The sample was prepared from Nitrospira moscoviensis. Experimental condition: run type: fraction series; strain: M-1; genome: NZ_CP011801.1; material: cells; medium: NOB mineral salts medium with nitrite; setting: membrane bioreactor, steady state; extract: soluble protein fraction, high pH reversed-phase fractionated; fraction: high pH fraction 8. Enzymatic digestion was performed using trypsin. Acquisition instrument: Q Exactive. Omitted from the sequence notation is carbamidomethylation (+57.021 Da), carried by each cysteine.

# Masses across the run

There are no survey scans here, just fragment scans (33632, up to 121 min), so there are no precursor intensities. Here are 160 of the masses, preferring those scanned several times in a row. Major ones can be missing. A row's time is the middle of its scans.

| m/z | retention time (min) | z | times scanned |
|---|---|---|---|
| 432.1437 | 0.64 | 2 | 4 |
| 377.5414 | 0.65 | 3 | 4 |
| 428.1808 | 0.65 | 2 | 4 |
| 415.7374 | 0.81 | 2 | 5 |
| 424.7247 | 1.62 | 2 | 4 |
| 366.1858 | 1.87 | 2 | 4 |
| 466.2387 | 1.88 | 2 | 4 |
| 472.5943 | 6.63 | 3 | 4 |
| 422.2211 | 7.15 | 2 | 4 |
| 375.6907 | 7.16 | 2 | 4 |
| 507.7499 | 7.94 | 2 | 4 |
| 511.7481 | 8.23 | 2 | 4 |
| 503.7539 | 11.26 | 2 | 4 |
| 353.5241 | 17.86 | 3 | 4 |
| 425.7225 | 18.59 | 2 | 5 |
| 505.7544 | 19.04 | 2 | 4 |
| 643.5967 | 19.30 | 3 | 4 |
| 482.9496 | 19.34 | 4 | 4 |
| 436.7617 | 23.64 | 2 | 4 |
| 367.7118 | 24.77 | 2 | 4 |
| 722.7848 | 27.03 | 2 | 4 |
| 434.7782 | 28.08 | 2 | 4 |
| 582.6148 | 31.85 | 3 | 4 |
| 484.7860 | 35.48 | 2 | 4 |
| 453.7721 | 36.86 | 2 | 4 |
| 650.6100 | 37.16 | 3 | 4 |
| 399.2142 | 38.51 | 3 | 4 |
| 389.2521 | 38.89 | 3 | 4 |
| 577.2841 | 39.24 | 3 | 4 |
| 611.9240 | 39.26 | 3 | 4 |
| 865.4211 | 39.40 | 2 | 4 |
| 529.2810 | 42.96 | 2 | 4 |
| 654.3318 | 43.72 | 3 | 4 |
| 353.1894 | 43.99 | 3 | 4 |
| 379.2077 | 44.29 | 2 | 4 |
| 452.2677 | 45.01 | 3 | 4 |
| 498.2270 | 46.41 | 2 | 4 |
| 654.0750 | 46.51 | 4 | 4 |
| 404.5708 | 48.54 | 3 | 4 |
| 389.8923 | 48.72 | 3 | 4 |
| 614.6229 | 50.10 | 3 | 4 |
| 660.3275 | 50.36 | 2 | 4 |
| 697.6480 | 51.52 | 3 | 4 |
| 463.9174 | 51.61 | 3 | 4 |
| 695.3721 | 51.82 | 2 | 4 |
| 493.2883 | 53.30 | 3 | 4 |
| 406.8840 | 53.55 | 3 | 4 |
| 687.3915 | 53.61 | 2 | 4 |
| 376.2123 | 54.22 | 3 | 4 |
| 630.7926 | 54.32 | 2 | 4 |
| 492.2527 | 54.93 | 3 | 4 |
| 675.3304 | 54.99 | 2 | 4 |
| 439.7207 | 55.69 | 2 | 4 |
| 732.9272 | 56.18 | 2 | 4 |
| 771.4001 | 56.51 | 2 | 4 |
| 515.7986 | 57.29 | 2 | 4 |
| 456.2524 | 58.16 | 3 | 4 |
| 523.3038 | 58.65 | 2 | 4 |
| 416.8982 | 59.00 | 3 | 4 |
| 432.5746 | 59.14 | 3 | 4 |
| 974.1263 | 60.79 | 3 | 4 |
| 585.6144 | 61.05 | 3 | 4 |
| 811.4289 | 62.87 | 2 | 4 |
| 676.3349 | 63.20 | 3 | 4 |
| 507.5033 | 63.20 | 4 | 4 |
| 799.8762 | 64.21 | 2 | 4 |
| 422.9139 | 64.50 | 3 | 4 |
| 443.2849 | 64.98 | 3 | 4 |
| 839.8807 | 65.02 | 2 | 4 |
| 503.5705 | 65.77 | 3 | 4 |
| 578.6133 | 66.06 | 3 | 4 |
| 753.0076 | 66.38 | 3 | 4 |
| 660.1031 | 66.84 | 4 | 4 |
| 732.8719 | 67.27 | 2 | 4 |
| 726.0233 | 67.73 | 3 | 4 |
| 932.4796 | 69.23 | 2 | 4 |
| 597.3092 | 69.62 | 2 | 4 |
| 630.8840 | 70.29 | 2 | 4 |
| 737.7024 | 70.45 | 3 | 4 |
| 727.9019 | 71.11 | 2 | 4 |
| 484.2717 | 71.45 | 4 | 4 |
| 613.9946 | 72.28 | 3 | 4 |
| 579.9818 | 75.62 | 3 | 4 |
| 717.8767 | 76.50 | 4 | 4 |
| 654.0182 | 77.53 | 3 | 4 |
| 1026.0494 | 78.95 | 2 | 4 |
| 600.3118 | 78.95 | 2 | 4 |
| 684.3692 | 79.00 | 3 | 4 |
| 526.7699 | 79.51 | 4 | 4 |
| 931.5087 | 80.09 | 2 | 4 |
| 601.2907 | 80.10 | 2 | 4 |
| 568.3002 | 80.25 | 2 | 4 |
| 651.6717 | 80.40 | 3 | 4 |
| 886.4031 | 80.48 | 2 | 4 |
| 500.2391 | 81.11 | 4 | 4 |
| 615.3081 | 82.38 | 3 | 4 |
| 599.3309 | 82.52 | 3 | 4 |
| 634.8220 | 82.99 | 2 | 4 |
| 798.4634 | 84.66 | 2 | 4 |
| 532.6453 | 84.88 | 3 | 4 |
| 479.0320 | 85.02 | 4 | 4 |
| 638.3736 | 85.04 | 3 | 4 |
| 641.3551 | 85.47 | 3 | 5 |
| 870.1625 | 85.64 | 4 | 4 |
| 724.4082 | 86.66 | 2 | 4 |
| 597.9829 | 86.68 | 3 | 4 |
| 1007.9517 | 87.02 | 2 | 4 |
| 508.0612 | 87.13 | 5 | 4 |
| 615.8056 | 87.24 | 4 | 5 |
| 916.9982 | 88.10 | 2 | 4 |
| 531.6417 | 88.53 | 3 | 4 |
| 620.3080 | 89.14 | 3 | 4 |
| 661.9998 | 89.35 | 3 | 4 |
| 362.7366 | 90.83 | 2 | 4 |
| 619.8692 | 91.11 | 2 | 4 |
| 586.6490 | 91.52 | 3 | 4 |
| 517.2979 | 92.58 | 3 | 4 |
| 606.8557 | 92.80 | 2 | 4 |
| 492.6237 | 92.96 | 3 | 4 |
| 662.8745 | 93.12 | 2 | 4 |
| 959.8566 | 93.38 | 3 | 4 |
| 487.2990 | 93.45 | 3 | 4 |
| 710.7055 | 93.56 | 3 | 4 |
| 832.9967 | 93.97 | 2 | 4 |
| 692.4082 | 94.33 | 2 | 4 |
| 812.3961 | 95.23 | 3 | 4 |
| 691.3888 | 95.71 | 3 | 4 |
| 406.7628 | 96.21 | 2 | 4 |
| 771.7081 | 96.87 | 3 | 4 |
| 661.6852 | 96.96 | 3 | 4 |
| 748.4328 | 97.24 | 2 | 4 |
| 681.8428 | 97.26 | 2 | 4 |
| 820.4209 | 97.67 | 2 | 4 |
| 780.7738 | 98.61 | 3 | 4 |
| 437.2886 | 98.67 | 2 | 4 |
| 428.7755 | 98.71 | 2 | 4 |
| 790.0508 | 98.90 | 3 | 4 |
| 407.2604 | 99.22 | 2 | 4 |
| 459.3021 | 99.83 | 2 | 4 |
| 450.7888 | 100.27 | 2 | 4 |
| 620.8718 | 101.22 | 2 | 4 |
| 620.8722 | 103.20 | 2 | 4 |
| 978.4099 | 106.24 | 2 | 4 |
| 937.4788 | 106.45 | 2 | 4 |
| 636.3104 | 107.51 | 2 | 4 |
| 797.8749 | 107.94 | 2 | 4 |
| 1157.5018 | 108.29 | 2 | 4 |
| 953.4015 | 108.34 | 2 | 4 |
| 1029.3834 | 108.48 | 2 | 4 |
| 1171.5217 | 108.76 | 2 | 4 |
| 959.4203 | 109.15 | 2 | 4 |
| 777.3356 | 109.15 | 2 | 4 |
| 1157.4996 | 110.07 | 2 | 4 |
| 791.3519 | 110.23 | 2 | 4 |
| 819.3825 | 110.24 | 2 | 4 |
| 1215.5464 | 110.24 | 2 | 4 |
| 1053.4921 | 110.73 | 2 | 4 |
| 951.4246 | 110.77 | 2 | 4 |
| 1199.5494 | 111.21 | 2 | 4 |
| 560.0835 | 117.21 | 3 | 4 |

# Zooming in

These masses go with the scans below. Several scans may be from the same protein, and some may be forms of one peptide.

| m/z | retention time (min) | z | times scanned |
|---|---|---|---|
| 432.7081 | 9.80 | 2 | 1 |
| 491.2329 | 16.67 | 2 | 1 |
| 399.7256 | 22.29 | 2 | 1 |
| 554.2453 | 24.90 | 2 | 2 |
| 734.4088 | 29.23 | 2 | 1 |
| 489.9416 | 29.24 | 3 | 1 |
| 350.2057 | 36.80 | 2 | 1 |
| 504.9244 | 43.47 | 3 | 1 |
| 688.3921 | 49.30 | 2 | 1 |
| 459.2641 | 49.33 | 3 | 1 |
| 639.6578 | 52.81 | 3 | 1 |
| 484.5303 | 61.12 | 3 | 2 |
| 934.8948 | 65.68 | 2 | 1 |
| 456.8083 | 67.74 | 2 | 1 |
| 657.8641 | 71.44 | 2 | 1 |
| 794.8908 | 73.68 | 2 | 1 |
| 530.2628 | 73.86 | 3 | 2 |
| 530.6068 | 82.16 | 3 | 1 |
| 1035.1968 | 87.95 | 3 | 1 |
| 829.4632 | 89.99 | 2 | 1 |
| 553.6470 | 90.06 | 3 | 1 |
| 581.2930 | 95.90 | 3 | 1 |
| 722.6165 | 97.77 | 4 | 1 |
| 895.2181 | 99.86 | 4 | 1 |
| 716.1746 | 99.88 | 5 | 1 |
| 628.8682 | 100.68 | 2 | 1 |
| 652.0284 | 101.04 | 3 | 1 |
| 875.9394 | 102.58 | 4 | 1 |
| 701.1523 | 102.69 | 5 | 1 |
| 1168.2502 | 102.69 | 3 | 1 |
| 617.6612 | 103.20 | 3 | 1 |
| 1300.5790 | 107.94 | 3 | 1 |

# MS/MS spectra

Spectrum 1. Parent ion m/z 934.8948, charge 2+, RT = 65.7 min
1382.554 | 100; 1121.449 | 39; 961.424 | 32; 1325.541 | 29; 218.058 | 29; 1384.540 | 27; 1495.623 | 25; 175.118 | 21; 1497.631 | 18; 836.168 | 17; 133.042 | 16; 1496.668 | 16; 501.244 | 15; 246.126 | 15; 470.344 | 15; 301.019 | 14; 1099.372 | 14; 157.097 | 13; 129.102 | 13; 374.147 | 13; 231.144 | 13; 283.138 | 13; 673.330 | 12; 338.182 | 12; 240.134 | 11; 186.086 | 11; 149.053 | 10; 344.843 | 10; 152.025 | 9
Assigned peaks: {"a2": 129.102, "imm(C(cam))": 133.042, "b2": 157.097, "y1": 175.118, "internal GC": 218.058, "y2": 338.182, "b4": 374.147, "y3": 501.244, "y5": 673.330, "y8": 961.424, "y9": 1121.449, "y11": 1325.541, "y12": 1382.554, "y13": 1495.623}
Potential peptides:
- GVGCLGGFCGACATYYR [very strong, 99%]

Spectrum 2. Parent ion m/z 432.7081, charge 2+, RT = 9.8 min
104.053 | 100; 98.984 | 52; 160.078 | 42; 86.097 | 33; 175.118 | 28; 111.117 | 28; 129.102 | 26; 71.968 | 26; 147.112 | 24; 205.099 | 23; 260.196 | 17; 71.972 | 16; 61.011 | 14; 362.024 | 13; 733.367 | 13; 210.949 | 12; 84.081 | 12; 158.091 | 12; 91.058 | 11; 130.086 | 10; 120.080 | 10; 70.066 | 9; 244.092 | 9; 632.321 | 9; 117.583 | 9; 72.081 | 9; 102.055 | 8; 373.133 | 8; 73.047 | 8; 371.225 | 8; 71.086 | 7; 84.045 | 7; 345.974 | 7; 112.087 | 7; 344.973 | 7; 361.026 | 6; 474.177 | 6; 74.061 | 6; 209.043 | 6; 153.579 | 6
Assigned peaks: {"imm(T)": 74.061, "imm(E-H2O)": 84.045, "imm(K-NH3)": 84.081, "imm(L/I)": 86.097, "imm(E)": 102.055, "imm(M)": 104.053, "y1-H2O": 129.102, "y1-NH3": 130.086, "y1": 147.112, "a2": 205.099, "y2": 260.196, "y3-H2O": 371.225, "internal NEE": 373.133, "y5": 632.321, "y6": 733.367}
Potential peptides:
- MTNEELK [very strong, 98%]

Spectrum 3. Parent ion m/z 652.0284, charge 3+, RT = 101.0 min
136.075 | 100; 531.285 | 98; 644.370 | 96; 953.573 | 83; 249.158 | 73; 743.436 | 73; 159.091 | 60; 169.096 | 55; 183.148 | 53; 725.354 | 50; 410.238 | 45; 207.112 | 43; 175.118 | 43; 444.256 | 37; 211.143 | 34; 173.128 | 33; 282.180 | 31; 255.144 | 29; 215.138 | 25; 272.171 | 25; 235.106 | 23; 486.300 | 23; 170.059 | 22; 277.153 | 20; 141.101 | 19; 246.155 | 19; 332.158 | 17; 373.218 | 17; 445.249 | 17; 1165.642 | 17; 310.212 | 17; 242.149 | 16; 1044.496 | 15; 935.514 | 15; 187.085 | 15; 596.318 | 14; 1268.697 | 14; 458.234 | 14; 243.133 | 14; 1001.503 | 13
Assigned peaks: {"imm(Y)": 136.075, "internal PA-CO": 141.101, "imm(W)": 159.091, "internal PA": 169.096, "y1": 175.118, "internal LP-CO": 183.148, "internal LP": 211.143, "internal LQ": 242.149, "a2": 249.158, "y2-NH3": 255.144, "y2": 272.171, "b2": 277.153, "internal LPA": 282.180, "internal PIV": 310.212, "y3": 373.218, "internal PALQ": 410.238, "y4": 444.256, "y5": 531.285, "internal PALQW": 596.318, "y6": 644.370, "internal PALQWE": 725.354, "y7": 743.436, "y9": 953.573, "b8": 1001.503, "y11": 1268.697}
Potential peptides:
- YLPALQWEPIVLSATPR [very strong, 99%]

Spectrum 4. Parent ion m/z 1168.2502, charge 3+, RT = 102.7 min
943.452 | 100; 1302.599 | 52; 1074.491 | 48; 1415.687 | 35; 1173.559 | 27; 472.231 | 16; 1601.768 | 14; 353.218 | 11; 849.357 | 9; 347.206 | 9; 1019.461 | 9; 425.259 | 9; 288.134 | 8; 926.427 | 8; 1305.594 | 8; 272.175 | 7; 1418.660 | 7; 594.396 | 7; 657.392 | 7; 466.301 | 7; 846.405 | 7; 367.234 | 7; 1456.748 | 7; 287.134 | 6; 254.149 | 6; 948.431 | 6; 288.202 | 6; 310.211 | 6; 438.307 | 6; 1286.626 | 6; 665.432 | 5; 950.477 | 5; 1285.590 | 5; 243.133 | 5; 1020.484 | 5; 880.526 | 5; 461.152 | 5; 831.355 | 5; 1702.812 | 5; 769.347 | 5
Assigned peaks: {"internal IE": 243.133, "internal ANT": 287.134, "internal TW": 288.134, "y2": 288.202, "internal PIV": 310.211, "internal PIVG": 367.234, "y3": 425.259, "internal KPIV": 438.307, "internal TDED": 461.152, "internal PIVGV": 466.301, "y7^2+": 472.231, "y6": 846.405, "y7-NH3": 926.427, "y7": 943.452, "b9": 948.431, "b10": 1019.461, "y8": 1074.491, "y9": 1173.559, "y10": 1302.599, "y11": 1415.687, "b14": 1456.748, "y12": 1601.768, "y13": 1702.812}
Potential peptides:
- AVGFTDEDLAKPIVGVANTWIEVMPCNFHLR as its M+3 isotope [moderate, 75%]
- AVGFTDEDLAKPIVGVAN(+0.98)TWIEVMPCNFHLR as its M+2 isotope [very weak, 15%]
A deamidated peptide is hard to tell from a heavier isotope of the unmodified one.

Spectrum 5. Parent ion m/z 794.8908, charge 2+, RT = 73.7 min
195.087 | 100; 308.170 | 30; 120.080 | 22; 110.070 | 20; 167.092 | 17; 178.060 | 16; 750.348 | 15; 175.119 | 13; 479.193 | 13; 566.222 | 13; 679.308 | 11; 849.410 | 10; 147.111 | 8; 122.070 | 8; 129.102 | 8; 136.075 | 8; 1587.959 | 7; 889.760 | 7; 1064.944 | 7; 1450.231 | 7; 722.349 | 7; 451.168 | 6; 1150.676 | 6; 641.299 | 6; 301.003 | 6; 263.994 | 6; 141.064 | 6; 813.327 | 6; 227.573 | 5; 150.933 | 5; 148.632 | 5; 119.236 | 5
Assigned peaks: {"imm(H)": 110.070, "imm(F)": 120.080, "y1-H2O": 129.102, "y1": 147.111, "a2": 167.092, "b2": 195.087, "b3": 308.170, "y4": 479.193, "y5": 566.222, "b6": 641.299, "y6": 679.308, "b7-H2O": 722.349, "y7": 750.348, "y8": 849.410}
Potential peptides:
- GHLFDAVVALSGCDK [very strong, 99%]

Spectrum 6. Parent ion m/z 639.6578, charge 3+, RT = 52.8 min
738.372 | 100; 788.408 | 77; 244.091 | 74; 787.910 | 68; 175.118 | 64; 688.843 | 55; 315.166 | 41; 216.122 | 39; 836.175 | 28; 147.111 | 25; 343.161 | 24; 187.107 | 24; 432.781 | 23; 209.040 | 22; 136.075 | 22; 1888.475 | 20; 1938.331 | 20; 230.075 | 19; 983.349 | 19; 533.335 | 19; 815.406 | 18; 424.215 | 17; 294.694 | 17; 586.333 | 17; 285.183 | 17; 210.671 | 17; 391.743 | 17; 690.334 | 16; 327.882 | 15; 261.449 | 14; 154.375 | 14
Assigned peaks: {"imm(Y)": 136.075, "y1": 175.118, "b3": 244.091, "a4": 315.166, "b4": 343.161, "b5-H2O": 424.215, "y13^2+": 688.843, "y14^2+": 738.372, "y15^2+": 787.910, "y15^2+ isotope": 788.408}
Potential peptides:
- AGDVVVIRYEGPSGGPGMR [strong, 90%]

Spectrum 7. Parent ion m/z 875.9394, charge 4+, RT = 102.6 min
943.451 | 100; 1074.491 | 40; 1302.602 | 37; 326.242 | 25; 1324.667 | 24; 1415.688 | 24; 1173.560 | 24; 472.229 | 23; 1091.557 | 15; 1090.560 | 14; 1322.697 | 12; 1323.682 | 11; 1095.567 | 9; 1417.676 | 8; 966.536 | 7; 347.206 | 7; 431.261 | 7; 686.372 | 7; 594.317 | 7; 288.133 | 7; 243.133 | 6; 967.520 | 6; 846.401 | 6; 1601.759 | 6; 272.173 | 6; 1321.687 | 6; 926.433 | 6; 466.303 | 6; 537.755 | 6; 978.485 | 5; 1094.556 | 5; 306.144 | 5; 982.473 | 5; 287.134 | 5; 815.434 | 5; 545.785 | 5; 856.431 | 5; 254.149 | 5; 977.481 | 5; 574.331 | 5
Assigned peaks: {"internal IE": 243.133, "internal ANT": 287.134, "internal TW": 288.133, "internal GFT": 306.144, "internal PIVGV": 466.303, "y7^2+": 472.229, "y8^2+": 537.755, "y5": 686.372, "y6": 846.401, "y7-NH3": 926.433, "y7": 943.451, "y8": 1074.491, "b21-H2O^2+": 1090.560, "y9": 1173.560, "y10": 1302.602, "y11": 1415.688, "y12": 1601.759}
Potential peptides:
- AVGFTDEDLAKPIVGVANTWIEVMPCNFHLR as its M+1 isotope [strong, 85%]
- something unlisted [very weak, 15%]

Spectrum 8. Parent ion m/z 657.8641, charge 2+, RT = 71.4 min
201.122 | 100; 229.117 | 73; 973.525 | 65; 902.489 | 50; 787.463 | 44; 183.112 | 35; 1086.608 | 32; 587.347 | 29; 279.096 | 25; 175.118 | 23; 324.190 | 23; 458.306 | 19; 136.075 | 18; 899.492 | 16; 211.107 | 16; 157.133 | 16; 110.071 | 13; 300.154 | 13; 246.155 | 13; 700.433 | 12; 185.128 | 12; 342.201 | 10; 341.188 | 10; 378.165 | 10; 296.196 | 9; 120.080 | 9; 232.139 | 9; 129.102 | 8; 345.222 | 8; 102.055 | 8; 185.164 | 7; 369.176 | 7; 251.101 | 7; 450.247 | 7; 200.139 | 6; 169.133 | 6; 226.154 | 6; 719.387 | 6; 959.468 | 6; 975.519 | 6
Assigned peaks: {"a1": 102.055, "internal IA-CO": 157.133, "y1": 175.118, "internal IA": 185.128, "a2": 201.122, "b2-H2O": 211.107, "b2": 229.117, "y2": 246.155, "internal IAD": 300.154, "b3-H2O": 324.190, "b3": 342.201, "y3": 345.222, "y4": 458.306, "y5": 587.347, "y6": 700.433, "y7": 787.463, "y8": 902.489, "y9": 973.525, "y10": 1086.608}
Potential peptides:
- EVIADSIELVAR [very strong, 99%]

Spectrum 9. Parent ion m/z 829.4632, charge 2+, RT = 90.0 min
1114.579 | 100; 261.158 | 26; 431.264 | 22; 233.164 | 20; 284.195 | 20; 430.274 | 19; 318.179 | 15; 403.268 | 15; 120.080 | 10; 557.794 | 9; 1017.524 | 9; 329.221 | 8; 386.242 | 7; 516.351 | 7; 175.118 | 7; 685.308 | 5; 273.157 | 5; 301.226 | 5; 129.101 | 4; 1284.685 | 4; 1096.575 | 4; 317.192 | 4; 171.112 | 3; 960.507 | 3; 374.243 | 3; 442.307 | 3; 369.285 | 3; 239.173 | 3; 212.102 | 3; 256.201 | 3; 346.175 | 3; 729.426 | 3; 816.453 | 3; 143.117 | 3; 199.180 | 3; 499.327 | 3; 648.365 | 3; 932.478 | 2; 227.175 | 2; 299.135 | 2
Assigned peaks: {"imm(F)": 120.080, "internal LG-CO": 143.117, "internal LG": 171.112, "y1": 175.118, "internal PGG": 212.102, "a2": 233.164, "b2": 261.158, "internal LGI": 284.195, "internal PGGS": 299.135, "y3": 317.192, "internal FLG": 318.179, "b3": 374.243, "a4": 403.268, "y4": 430.274, "b4": 431.264, "y12^2+": 557.794, "y7": 729.426, "y8": 816.453, "y10": 960.507, "y11": 1017.524, "y12-H2O": 1096.575, "y12": 1114.579, "y14": 1284.685}
Potential peptides:
- LFLGIPGGSSALDIAAR [very strong, 99%]

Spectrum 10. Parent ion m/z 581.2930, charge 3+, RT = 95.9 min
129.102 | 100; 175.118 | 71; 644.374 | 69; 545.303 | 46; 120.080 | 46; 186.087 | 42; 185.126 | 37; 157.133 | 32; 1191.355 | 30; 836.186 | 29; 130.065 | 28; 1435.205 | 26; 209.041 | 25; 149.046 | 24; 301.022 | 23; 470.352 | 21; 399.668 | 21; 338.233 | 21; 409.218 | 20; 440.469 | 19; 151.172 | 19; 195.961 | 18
Assigned peaks: {"y1": 175.118, "b2": 186.087, "y5": 545.303, "y6": 644.374}
Potential peptides:
- GQAADEALDQVVAALDR [strong, 90%]

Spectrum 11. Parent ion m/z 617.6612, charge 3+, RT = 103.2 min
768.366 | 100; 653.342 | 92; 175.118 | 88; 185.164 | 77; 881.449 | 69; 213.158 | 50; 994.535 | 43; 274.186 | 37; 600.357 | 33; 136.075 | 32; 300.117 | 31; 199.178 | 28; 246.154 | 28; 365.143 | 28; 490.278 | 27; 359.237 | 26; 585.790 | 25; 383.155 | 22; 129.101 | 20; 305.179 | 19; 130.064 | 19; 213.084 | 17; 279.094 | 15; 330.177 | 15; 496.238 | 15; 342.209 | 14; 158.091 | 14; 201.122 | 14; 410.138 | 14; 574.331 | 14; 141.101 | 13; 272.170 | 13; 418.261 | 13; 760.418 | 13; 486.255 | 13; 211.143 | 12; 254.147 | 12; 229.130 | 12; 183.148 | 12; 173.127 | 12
Assigned peaks: {"imm(Y)": 136.075, "y1-NH3": 158.091, "y1": 175.118, "a2": 185.164, "internal PD": 213.084, "b2": 213.158, "y2-NH3": 229.130, "y2": 246.154, "internal DY": 279.094, "internal PDS": 300.117, "y3-NH3": 342.209, "y3": 359.237, "internal DYM": 410.138, "y4": 490.278, "y5": 653.342, "y6": 768.366, "y7": 881.449, "y8": 994.535}
Potential peptides:
- VIMPDSTILIDYMLAR [very strong, 99%]

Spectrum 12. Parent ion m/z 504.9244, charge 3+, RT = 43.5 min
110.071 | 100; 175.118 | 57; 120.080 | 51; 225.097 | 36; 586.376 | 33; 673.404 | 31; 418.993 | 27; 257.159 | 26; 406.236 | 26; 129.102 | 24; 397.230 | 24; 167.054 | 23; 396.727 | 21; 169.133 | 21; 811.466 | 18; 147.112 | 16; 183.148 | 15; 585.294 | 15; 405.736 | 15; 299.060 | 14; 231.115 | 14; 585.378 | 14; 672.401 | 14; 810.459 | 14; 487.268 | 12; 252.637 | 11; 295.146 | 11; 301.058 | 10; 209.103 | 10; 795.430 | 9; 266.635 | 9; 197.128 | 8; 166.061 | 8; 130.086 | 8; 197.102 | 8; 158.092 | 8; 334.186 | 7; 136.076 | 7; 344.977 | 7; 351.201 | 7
Assigned peaks: {"imm(H)": 110.071, "imm(F)": 120.080, "y1-H2O": 129.102, "y1-NH3": 130.086, "y1": 147.112, "a2": 197.102, "b2": 225.097, "b5^2+": 266.635, "b6^2+": 295.146, "y3": 351.201, "y5": 585.294, "y7": 795.430}
Potential peptides:
- SHGIHGEPISFGFK [very strong, 99%]

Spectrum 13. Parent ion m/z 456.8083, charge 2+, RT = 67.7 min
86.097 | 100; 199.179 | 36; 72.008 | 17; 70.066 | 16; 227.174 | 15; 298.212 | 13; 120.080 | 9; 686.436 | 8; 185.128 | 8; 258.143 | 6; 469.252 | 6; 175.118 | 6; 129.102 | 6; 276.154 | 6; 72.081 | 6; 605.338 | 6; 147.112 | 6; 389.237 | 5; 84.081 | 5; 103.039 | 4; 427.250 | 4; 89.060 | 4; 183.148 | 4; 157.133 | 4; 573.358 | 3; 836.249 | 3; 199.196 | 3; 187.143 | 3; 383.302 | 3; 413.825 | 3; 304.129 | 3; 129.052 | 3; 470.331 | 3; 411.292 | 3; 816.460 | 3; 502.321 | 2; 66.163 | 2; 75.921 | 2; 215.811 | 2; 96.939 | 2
Assigned peaks: {"imm(K-NH3)": 84.081, "imm(L/I)": 86.097, "y1-H2O": 129.102, "y1": 147.112, "internal LA-CO": 157.133, "internal LA": 185.128, "a2": 199.179, "b2": 227.174, "y2-H2O": 258.143, "y2": 276.154, "internal LLA": 298.212, "a4": 383.302, "y3": 389.237, "b4": 411.292, "internal ALIE": 427.250, "y4": 502.321, "y5": 573.358, "y6": 686.436}
Potential peptides:
- LLLALIEK [very strong, 99%]

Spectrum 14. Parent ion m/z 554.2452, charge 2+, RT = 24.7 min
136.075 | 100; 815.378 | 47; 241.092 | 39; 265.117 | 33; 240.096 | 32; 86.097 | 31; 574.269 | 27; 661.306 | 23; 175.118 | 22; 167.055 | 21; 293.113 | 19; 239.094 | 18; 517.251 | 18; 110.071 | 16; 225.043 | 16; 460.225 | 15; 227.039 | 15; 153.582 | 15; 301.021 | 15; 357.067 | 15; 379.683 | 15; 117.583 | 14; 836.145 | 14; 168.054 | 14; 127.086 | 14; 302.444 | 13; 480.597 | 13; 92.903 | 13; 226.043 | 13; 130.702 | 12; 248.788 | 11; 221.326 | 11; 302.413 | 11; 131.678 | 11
Assigned peaks: {"imm(Y)": 136.075, "y1": 175.118, "a2": 265.117, "b2": 293.113, "y8^2+": 379.683, "y4": 460.225, "y5": 517.251, "y6": 574.269, "y7": 661.306, "y9": 815.378}
Potential peptides:
- YEGPSGGPGMR [very strong, 99%]

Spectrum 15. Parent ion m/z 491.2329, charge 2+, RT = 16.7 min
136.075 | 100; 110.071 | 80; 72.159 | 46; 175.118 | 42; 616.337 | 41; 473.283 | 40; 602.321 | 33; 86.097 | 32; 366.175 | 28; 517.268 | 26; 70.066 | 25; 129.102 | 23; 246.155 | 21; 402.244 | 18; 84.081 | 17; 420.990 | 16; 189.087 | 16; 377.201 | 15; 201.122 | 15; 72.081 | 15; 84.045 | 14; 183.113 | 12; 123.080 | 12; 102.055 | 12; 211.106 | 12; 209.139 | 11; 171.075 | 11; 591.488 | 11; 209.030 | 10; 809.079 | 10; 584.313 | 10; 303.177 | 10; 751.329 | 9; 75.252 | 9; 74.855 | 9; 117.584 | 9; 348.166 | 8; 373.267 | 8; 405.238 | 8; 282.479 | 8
Assigned peaks: {"imm(V)": 72.081, "imm(E-H2O)": 84.045, "a1": 102.055, "imm(Y)": 136.075, "y1": 175.118, "a2": 189.087, "y2": 303.177, "y3": 402.244, "y4": 473.283, "y5-H2O": 584.313, "y5": 602.321}
Potential peptides:
- ESYEAVQR [very strong, 99%]

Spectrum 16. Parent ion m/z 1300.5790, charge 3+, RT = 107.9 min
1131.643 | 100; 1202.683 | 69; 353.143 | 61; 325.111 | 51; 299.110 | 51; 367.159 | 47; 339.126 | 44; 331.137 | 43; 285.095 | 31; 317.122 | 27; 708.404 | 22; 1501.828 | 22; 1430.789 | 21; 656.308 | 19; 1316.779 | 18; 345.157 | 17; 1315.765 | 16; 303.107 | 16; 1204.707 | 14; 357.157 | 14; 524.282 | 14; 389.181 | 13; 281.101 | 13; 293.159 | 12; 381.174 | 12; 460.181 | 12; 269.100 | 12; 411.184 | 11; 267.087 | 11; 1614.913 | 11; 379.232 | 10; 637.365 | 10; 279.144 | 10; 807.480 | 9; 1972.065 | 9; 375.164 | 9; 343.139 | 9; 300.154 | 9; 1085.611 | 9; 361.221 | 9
Assigned peaks: {"internal IAD": 300.154, "internal CIA": 345.157, "internal PVC": 357.157, "y3": 361.221, "internal CIAD": 460.181, "y4": 524.282, "y5": 637.365, "internal PVCIAD": 656.308, "y6": 708.404, "y7": 807.480, "y10": 1131.643, "y11": 1202.683, "y12": 1315.765, "y12 isotope": 1316.779, "y13": 1430.789, "y14": 1501.828, "y15": 1614.913}
Potential peptides:
- SVSEMFMDCVMCGMCTPVCIADIAPNLVALYVSR as its M+3 isotope [strong, 90%]

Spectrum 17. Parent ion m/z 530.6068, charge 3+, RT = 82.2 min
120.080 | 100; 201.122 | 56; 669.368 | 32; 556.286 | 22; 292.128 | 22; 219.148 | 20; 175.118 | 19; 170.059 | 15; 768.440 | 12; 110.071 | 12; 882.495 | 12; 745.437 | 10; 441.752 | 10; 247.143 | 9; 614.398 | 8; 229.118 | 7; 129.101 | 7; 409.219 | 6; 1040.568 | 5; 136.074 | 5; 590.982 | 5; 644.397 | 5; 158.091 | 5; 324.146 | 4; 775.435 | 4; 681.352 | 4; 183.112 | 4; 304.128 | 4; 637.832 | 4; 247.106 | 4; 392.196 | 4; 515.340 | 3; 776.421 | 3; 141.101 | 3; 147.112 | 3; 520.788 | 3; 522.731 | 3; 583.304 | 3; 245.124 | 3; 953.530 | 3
Assigned peaks: {"imm(H)": 110.071, "imm(F)": 120.080, "y1-NH3": 158.091, "y1": 175.118, "a2": 201.122, "b2": 229.118, "y7^2+": 441.752, "y9^2+": 520.788, "y5": 614.398, "y11^2+": 637.832, "y12^2+": 681.352, "y6": 745.437, "y7": 882.495, "y8": 953.530, "y9": 1040.568}
Potential peptides:
- DLSSFSAHMVQLVR [very strong, 99%]
Probable co-eluting peptide: SGFVLFFSR [z=2] - b3 292.128, y3 409.219, y4 556.286, y5 669.368, y6 768.440

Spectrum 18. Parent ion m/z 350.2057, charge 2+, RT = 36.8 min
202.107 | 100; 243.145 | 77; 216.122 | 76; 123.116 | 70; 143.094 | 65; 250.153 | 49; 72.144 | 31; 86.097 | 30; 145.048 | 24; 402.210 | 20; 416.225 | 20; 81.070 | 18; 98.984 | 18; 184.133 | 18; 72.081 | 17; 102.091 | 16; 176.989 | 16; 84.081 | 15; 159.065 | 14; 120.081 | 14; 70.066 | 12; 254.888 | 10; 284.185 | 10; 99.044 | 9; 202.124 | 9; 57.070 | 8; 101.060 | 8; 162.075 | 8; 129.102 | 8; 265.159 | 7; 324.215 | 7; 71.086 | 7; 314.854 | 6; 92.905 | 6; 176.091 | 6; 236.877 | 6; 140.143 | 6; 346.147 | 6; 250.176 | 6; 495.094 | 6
Assigned peaks: none made
Potential peptides: unassigned

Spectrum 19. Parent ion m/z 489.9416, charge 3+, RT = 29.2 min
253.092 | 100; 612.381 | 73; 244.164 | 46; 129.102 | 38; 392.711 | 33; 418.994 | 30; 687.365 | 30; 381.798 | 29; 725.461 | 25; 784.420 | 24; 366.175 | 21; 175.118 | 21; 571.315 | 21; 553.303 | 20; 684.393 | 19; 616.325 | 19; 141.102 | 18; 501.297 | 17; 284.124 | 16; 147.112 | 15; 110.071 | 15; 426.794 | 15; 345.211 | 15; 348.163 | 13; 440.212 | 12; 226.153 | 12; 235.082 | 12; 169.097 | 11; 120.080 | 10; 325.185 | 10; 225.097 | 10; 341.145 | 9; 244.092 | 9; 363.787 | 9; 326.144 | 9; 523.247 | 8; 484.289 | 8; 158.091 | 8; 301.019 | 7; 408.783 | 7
Assigned peaks: {"y1-H2O": 129.102, "y1": 147.112, "y2-H2O": 226.153, "internal ADG": 244.092, "y2": 244.164, "internal PAD": 284.124, "b3-NH3": 325.185, "internal PADG": 341.145, "y3": 345.211, "y8^2+": 392.711, "internal PADGV": 440.212, "b5": 484.289, "y5": 501.297, "b6-H2O": 553.303, "b6": 571.315, "y6": 616.325, "b7": 684.393, "y7": 687.365, "y8": 784.420}
Potential peptides:
- KVNAASLPADGVTPK [very strong, 99%]

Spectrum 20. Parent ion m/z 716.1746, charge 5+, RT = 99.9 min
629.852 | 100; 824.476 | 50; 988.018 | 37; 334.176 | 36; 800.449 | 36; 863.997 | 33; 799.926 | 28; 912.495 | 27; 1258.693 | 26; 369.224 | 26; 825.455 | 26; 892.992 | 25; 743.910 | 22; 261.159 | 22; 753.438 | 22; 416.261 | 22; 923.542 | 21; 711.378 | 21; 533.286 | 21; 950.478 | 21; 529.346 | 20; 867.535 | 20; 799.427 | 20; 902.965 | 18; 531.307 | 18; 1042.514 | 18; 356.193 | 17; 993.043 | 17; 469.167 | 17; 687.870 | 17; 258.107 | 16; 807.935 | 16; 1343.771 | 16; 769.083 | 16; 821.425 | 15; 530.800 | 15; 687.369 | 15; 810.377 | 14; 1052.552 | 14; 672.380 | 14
Assigned peaks: {"internal QE": 258.107, "y4": 416.261, "y5": 529.346, "y10^2+": 530.800, "y12^2+": 629.852, "y13^2+": 687.369, "y13^2+ isotope": 687.870, "y14^2+": 743.910, "y7": 753.438, "y15-NH3^2+": 799.427, "y15-NH3^2+ isotope": 799.926, "y15^2+": 807.935, "y8": 824.476, "y17^2+": 892.992, "y9": 923.542, "y19^2+": 993.043, "y12": 1258.693}
Potential peptides:
- ILQEGGNMAEAVEHLTVAVQLDPTHVASHLALGR [strong, 90%]

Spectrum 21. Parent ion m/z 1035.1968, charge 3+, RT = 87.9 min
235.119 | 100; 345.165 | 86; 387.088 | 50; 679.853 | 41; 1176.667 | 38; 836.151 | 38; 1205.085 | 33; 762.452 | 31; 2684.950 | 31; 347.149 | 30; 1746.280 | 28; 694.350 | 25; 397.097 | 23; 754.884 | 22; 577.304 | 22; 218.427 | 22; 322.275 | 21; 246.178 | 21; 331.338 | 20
Assigned peaks: none made
Potential peptides: no peptide assigned

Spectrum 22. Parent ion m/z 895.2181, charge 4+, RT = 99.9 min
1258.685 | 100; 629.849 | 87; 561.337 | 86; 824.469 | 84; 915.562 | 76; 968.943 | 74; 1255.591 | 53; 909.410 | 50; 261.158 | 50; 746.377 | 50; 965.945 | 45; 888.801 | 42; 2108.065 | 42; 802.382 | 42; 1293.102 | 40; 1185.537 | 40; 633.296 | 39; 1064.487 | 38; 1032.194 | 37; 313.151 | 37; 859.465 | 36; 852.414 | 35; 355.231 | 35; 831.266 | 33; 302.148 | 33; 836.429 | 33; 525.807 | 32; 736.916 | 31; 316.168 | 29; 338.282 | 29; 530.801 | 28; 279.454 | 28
Assigned peaks: {"b3": 355.231, "y10^2+": 530.801, "y12^2+": 629.849, "y8": 824.469, "y12": 1258.685}
Potential peptides:
- ILQEGGNMAEAVEHLTVAVQLDPTHVASHLALGR as its M+1 isotope [weak, 60%]
- something unlisted [weak, 40%]

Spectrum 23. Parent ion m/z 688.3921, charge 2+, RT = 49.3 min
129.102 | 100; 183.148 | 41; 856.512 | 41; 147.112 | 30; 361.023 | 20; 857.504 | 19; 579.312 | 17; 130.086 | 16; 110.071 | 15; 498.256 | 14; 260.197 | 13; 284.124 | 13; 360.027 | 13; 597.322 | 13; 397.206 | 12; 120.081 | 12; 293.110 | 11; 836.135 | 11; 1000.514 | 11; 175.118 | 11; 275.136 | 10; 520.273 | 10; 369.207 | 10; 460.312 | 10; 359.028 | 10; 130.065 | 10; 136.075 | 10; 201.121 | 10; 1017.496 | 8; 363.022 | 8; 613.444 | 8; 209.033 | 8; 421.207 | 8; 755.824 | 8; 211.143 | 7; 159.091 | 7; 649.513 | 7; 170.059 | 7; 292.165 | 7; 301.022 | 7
Assigned peaks: {"y1-H2O": 129.102, "y1-NH3": 130.086, "imm(Y)": 136.075, "y1": 147.112, "y2": 260.197, "b2-NH3": 275.136, "internal PEG": 284.124, "b2": 292.165, "internal PEGI": 397.206, "b3": 421.207, "y4": 460.312, "internal PEGIT": 498.256, "b4": 520.273, "internal PEGITV": 597.322, "y8": 856.512}
Potential peptides:
- KYEVPEGITVIK [very strong, 99%]

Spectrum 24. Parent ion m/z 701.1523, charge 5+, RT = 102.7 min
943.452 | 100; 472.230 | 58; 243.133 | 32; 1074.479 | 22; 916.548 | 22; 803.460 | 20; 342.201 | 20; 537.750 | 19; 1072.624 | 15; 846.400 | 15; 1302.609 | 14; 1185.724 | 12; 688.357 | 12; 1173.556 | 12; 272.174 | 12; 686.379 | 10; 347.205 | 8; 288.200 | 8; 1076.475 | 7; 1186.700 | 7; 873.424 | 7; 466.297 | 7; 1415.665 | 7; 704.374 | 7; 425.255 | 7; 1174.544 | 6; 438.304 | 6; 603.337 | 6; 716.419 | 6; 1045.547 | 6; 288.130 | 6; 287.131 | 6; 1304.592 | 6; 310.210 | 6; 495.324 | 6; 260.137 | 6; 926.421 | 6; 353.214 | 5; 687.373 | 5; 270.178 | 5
Assigned peaks: {"internal IE": 243.133, "internal TW-CO": 260.137, "internal IVG": 270.178, "internal TW": 288.130, "y2": 288.200, "internal PIV": 310.210, "internal IEV": 342.201, "y3": 425.255, "internal KPIV": 438.304, "internal PIVGV": 466.297, "y7^2+": 472.230, "y8^2+": 537.750, "y5": 686.379, "y6": 846.400, "y7-NH3": 926.421, "y7": 943.452, "y8": 1074.479, "y9": 1173.556, "y10": 1302.609, "y11": 1415.665}
Potential peptides:
- AVGFTDEDLAKPIVGVANTWIEVMPCNFHLR as its M+2 isotope [moderate, 75%]
- AVGFTDEDLAKPIVGVAN(+0.98)TWIEVMPCNFHLR as its M+1 isotope [very weak, 15%]
A deamidated peptide is hard to tell from a heavier isotope of the unmodified one.

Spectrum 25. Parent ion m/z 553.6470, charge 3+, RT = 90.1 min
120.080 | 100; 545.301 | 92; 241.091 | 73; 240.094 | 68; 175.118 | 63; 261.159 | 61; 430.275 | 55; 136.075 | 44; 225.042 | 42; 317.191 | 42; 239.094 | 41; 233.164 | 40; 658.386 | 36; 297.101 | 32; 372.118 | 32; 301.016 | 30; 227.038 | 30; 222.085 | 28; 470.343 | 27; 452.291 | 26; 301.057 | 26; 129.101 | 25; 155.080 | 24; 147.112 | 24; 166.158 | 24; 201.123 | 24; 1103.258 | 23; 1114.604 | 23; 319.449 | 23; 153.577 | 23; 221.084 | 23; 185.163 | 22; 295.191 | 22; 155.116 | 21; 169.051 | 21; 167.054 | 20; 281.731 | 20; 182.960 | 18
Assigned peaks: {"imm(F)": 120.080, "y1": 175.118, "a2": 233.164, "b2": 261.159, "y3": 317.191, "y4": 430.275, "y5": 545.301, "y6": 658.386}
Potential peptides:
- LFLGIPGGSSALDIAAR as its M+1 isotope [strong, 90%]

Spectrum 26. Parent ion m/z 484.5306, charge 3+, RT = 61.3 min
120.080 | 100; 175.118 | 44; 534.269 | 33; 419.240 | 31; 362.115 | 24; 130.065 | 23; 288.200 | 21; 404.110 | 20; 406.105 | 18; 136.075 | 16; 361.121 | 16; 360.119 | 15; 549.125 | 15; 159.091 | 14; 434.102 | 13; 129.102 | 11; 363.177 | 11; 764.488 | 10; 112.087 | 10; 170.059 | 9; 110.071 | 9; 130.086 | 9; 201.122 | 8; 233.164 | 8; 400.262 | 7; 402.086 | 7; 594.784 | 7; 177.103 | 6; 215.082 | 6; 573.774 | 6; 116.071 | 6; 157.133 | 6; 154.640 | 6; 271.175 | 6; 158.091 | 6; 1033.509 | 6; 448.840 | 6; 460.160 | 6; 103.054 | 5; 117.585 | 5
Assigned peaks: none made
Potential peptides: no confident match

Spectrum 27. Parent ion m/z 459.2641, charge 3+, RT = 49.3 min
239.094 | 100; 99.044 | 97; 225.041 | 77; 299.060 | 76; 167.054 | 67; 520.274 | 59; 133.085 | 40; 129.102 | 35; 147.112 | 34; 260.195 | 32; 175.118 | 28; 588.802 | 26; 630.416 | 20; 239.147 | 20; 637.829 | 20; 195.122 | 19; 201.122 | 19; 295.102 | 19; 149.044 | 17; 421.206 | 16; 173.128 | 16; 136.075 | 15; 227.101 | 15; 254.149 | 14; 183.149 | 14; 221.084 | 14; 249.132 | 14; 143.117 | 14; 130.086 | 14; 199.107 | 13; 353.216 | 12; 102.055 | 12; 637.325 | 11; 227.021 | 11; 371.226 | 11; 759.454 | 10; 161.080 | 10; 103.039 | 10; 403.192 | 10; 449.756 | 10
Same neutral mass as scan 23, in a different charge state and at about the same time. Recurring here: scan 23's b3, b4, y1 and y2.
Assigned peaks: {"imm(E)": 102.055, "y1-H2O": 129.102, "y1-NH3": 130.086, "imm(Y)": 136.075, "y1": 147.112, "y2": 260.195, "y7-H2O^2+": 371.226, "b3-H2O": 403.192, "b3": 421.206, "b4": 520.274, "y6": 630.416, "y7": 759.454}
Potential peptides:
- KYEVPEGITVIK [very strong, 99%]

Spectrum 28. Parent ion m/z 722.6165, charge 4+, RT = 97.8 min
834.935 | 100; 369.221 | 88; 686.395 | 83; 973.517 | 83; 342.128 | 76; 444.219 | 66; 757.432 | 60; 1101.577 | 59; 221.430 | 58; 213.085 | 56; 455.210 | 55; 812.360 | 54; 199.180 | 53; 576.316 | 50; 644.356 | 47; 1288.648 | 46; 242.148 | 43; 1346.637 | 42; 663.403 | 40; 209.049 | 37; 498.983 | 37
Assigned peaks: {"internal GAL": 242.148, "internal PDE": 342.128, "internal LPDE": 455.210, "b5": 576.316, "y5": 644.356, "y14^2+": 834.935, "y8": 973.517, "y9": 1101.577}
Potential peptides:
- FPFLAQNCGALPDELLQSELFGHKR [weak, 60%]
- something unlisted [weak, 40%]

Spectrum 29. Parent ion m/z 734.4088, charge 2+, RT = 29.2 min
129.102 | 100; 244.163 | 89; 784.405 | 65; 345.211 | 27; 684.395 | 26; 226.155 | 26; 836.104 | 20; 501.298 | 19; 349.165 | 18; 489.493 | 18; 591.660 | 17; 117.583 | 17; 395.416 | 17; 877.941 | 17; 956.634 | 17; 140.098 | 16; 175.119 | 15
The same neutral mass as scan 19, in a different charge state and at about the same time. Recurring here: scan 19's b7, y2, y3, y5 and y8.
Assigned peaks: {"y1-H2O": 129.102, "y2": 244.163, "y3": 345.211, "y5": 501.298, "b7": 684.395, "y8": 784.405}
Potential peptides:
- KVNAASLPADGVTPK [strong, 90%]

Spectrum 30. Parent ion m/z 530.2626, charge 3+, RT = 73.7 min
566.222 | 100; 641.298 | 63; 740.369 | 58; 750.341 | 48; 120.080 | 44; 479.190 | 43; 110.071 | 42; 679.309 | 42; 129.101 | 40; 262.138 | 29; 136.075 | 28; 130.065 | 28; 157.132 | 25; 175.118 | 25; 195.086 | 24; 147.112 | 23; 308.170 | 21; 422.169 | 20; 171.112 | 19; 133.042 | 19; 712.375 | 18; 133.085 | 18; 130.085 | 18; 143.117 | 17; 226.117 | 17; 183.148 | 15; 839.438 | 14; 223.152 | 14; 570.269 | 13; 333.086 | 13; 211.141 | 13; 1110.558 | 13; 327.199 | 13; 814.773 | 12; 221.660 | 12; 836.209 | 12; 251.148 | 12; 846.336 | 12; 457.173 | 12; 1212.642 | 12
Same neutral mass as scan 5, in a different charge state and at about the same time. The peaks in common include scan 5's b2, b3, b6, y1, y4, y5, y6 and y7.
Assigned peaks: {"imm(H)": 110.071, "imm(F)": 120.080, "y1-H2O": 129.101, "y1-NH3": 130.085, "imm(C(cam))": 133.042, "internal AV-CO": 143.117, "y1": 147.112, "internal AV": 171.112, "b2": 195.086, "internal HL-CO": 223.152, "internal HL": 251.148, "y2": 262.138, "b3": 308.170, "internal GCD": 333.086, "y3": 422.169, "y4": 479.190, "y5": 566.222, "b5": 570.269, "b6": 641.298, "y6": 679.309, "a7": 712.375, "b7": 740.369, "y7": 750.341, "b8": 839.438}
Potential peptides:
- GHLFDAVVALSGCDK [very strong, 99%]

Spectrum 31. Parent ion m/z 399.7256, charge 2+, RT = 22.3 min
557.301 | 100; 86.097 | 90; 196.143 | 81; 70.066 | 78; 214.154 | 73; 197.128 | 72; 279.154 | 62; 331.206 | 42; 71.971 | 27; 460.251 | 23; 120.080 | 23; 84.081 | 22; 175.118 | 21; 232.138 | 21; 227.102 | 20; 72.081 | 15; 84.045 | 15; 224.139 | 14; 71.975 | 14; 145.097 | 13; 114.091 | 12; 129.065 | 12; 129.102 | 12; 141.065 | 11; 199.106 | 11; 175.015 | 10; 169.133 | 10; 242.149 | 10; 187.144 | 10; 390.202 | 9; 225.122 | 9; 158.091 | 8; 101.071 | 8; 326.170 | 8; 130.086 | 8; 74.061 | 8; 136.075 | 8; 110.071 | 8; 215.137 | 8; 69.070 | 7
Assigned peaks: {"imm(P)": 70.066, "imm(V)": 72.081, "imm(E-H2O)": 84.045, "imm(L/I)": 86.097, "a1": 101.071, "y1-NH3": 158.091, "y1": 175.118, "internal PE-CO": 199.106, "a2": 214.154, "b2-H2O": 224.139, "b2-NH3": 225.122, "internal PE": 227.102, "y2": 232.138, "b2": 242.149, "y5^2+": 279.154, "internal PEV": 326.170, "y3": 331.206, "y4": 460.251, "y5": 557.301}
Potential peptides:
- QLPEVGR [very strong, 99%]

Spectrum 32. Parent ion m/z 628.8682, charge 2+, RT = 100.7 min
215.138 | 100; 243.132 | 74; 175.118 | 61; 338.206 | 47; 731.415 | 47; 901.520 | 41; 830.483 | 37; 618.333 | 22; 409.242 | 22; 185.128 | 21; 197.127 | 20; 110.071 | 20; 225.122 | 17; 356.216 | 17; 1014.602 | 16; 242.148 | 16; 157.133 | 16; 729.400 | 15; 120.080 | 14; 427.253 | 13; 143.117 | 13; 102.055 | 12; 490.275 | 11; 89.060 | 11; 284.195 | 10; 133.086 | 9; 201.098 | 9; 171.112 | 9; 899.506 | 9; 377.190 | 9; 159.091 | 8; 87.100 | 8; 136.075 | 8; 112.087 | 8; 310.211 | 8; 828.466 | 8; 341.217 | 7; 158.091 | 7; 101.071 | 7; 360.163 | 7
Assigned peaks: {"a1": 102.055, "imm(R-NH3)": 112.087, "internal LG-CO": 143.117, "internal LA-CO": 157.133, "internal LG": 171.112, "internal LA": 185.128, "a2": 215.138, "b2-H2O": 225.122, "internal GLA": 242.148, "b2": 243.132, "internal LLG": 284.195, "b3-H2O": 338.206, "internal VGLA": 341.217, "b3": 356.216, "b10-NH3^2+": 490.275, "y9": 901.520, "y10": 1014.602}
Potential peptides:
- ELLGSRVGLANK [weak, 55%]
- something unlisted [weak, 45%]

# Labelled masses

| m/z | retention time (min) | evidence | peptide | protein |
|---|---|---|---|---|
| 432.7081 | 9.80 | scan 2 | MTNEELK | ilvD |
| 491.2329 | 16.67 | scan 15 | ESYEAVQR | purB |
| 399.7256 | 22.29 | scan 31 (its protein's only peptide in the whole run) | QLPEVGR | tatA (rests on one peptide) |
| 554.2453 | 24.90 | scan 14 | YEGPSGGPGMR | ilvD |
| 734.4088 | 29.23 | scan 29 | KVNAASLPADGVTPK | Uncharacterized protein (A0A0K2GB14) |
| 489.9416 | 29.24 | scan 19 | KVNAASLPADGVTPK | Uncharacterized protein (A0A0K2GB14) |
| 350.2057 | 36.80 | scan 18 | unlabelled | - |
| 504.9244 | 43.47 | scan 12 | SHGIHGEPISFGFK | purB |
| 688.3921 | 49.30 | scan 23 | KYEVPEGITVIK | Ferredoxin (A0A0K2G870) |
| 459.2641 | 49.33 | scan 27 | KYEVPEGITVIK | Ferredoxin (A0A0K2G870) |
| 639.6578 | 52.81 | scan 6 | AGDVVVIRYEGPSGGPGMR | ilvD |
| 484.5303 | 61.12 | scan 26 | unlabelled | - |
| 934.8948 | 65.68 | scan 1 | GVGCLGGFCGACATYYR | Ferredoxin (A0A0K2G870) |
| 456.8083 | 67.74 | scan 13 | LLLALIEK | purB |
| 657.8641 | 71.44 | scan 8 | EVIADSIELVAR | ilvD |
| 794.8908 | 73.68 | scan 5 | GHLFDAVVALSGCDK | ilvD |
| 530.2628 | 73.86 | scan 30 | GHLFDAVVALSGCDK | ilvD |
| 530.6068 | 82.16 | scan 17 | DLSSFSAHMVQLVR | mutS |
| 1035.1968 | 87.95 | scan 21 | unlabelled | - |
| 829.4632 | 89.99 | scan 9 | LFLGIPGGSSALDIAAR | mutS |
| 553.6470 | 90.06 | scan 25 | LFLGIPGGSSALDIAAR as its M+1 isotope | mutS |
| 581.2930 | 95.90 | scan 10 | GQAADEALDQVVAALDR | mutS |
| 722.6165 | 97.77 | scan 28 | FPFLAQNCGALPDELLQSELFGHKR (uncertain) | hoxA, if the peptide is right |
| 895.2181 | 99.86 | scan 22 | ILQEGGNMAEAVEHLTVAVQLDPTHVASHLALGR as its M+1 isotope (uncertain) | Uncharacterized protein (A0A0K2GD27), if the peptide is right |
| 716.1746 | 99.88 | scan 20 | ILQEGGNMAEAVEHLTVAVQLDPTHVASHLALGR | Uncharacterized protein (A0A0K2GD27) |
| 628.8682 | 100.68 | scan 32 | ELLGSRVGLANK (uncertain) | - |
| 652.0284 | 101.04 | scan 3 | YLPALQWEPIVLSATPR | Uncharacterized protein (A0A0K2GFN5) |
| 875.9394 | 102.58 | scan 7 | AVGFTDEDLAKPIVGVANTWIEVMPCNFHLR as its M+1 isotope | ilvD |
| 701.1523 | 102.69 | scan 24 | AVGFTDEDLAKPIVGVANTWIEVMPCNFHLR as its M+2 isotope (uncertain) | ilvD |
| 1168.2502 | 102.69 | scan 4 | AVGFTDEDLAKPIVGVANTWIEVMPCNFHLR as its M+3 isotope (uncertain) | ilvD |
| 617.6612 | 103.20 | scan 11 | VIMPDSTILIDYMLAR | purB |
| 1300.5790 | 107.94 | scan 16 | SVSEMFMDCVMCGMCTPVCIADIAPNLVALYVSR as its M+3 isotope | Ferredoxin (A0A0K2G870) |

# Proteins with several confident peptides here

- Scans 1, 16, 23 and 27: 3 peptides of Ferredoxin (NITMOv2_0694, A0A0K2G870). These scans cover residues 29-40, 52-68 and 156-189 of its 237 residues.
- Scans 2, 4, 5, 6, 7, 8, 14, 24 and 30: 6 peptides of Dihydroxy-acid dehydratase (ilvD, A0A0K2GGT9). These scans cover residues 27-57, 101-127, 178-184 and 428-446 of its 557 residues.
- Scans 9, 10, 17 and 25: 3 peptides of Endonuclease MutS2 (mutS, A0A0K2GA17). These scans cover residues 400-413, 503-519 and 738-754 of its 809 residues.
- Scans 11, 12, 13 and 15: 4 peptides of Adenylosuccinate lyase (purB, A0A0K2G9V1). These scans cover residues 146-159, 317-332, 363-370 and 376-383 of its 450 residues.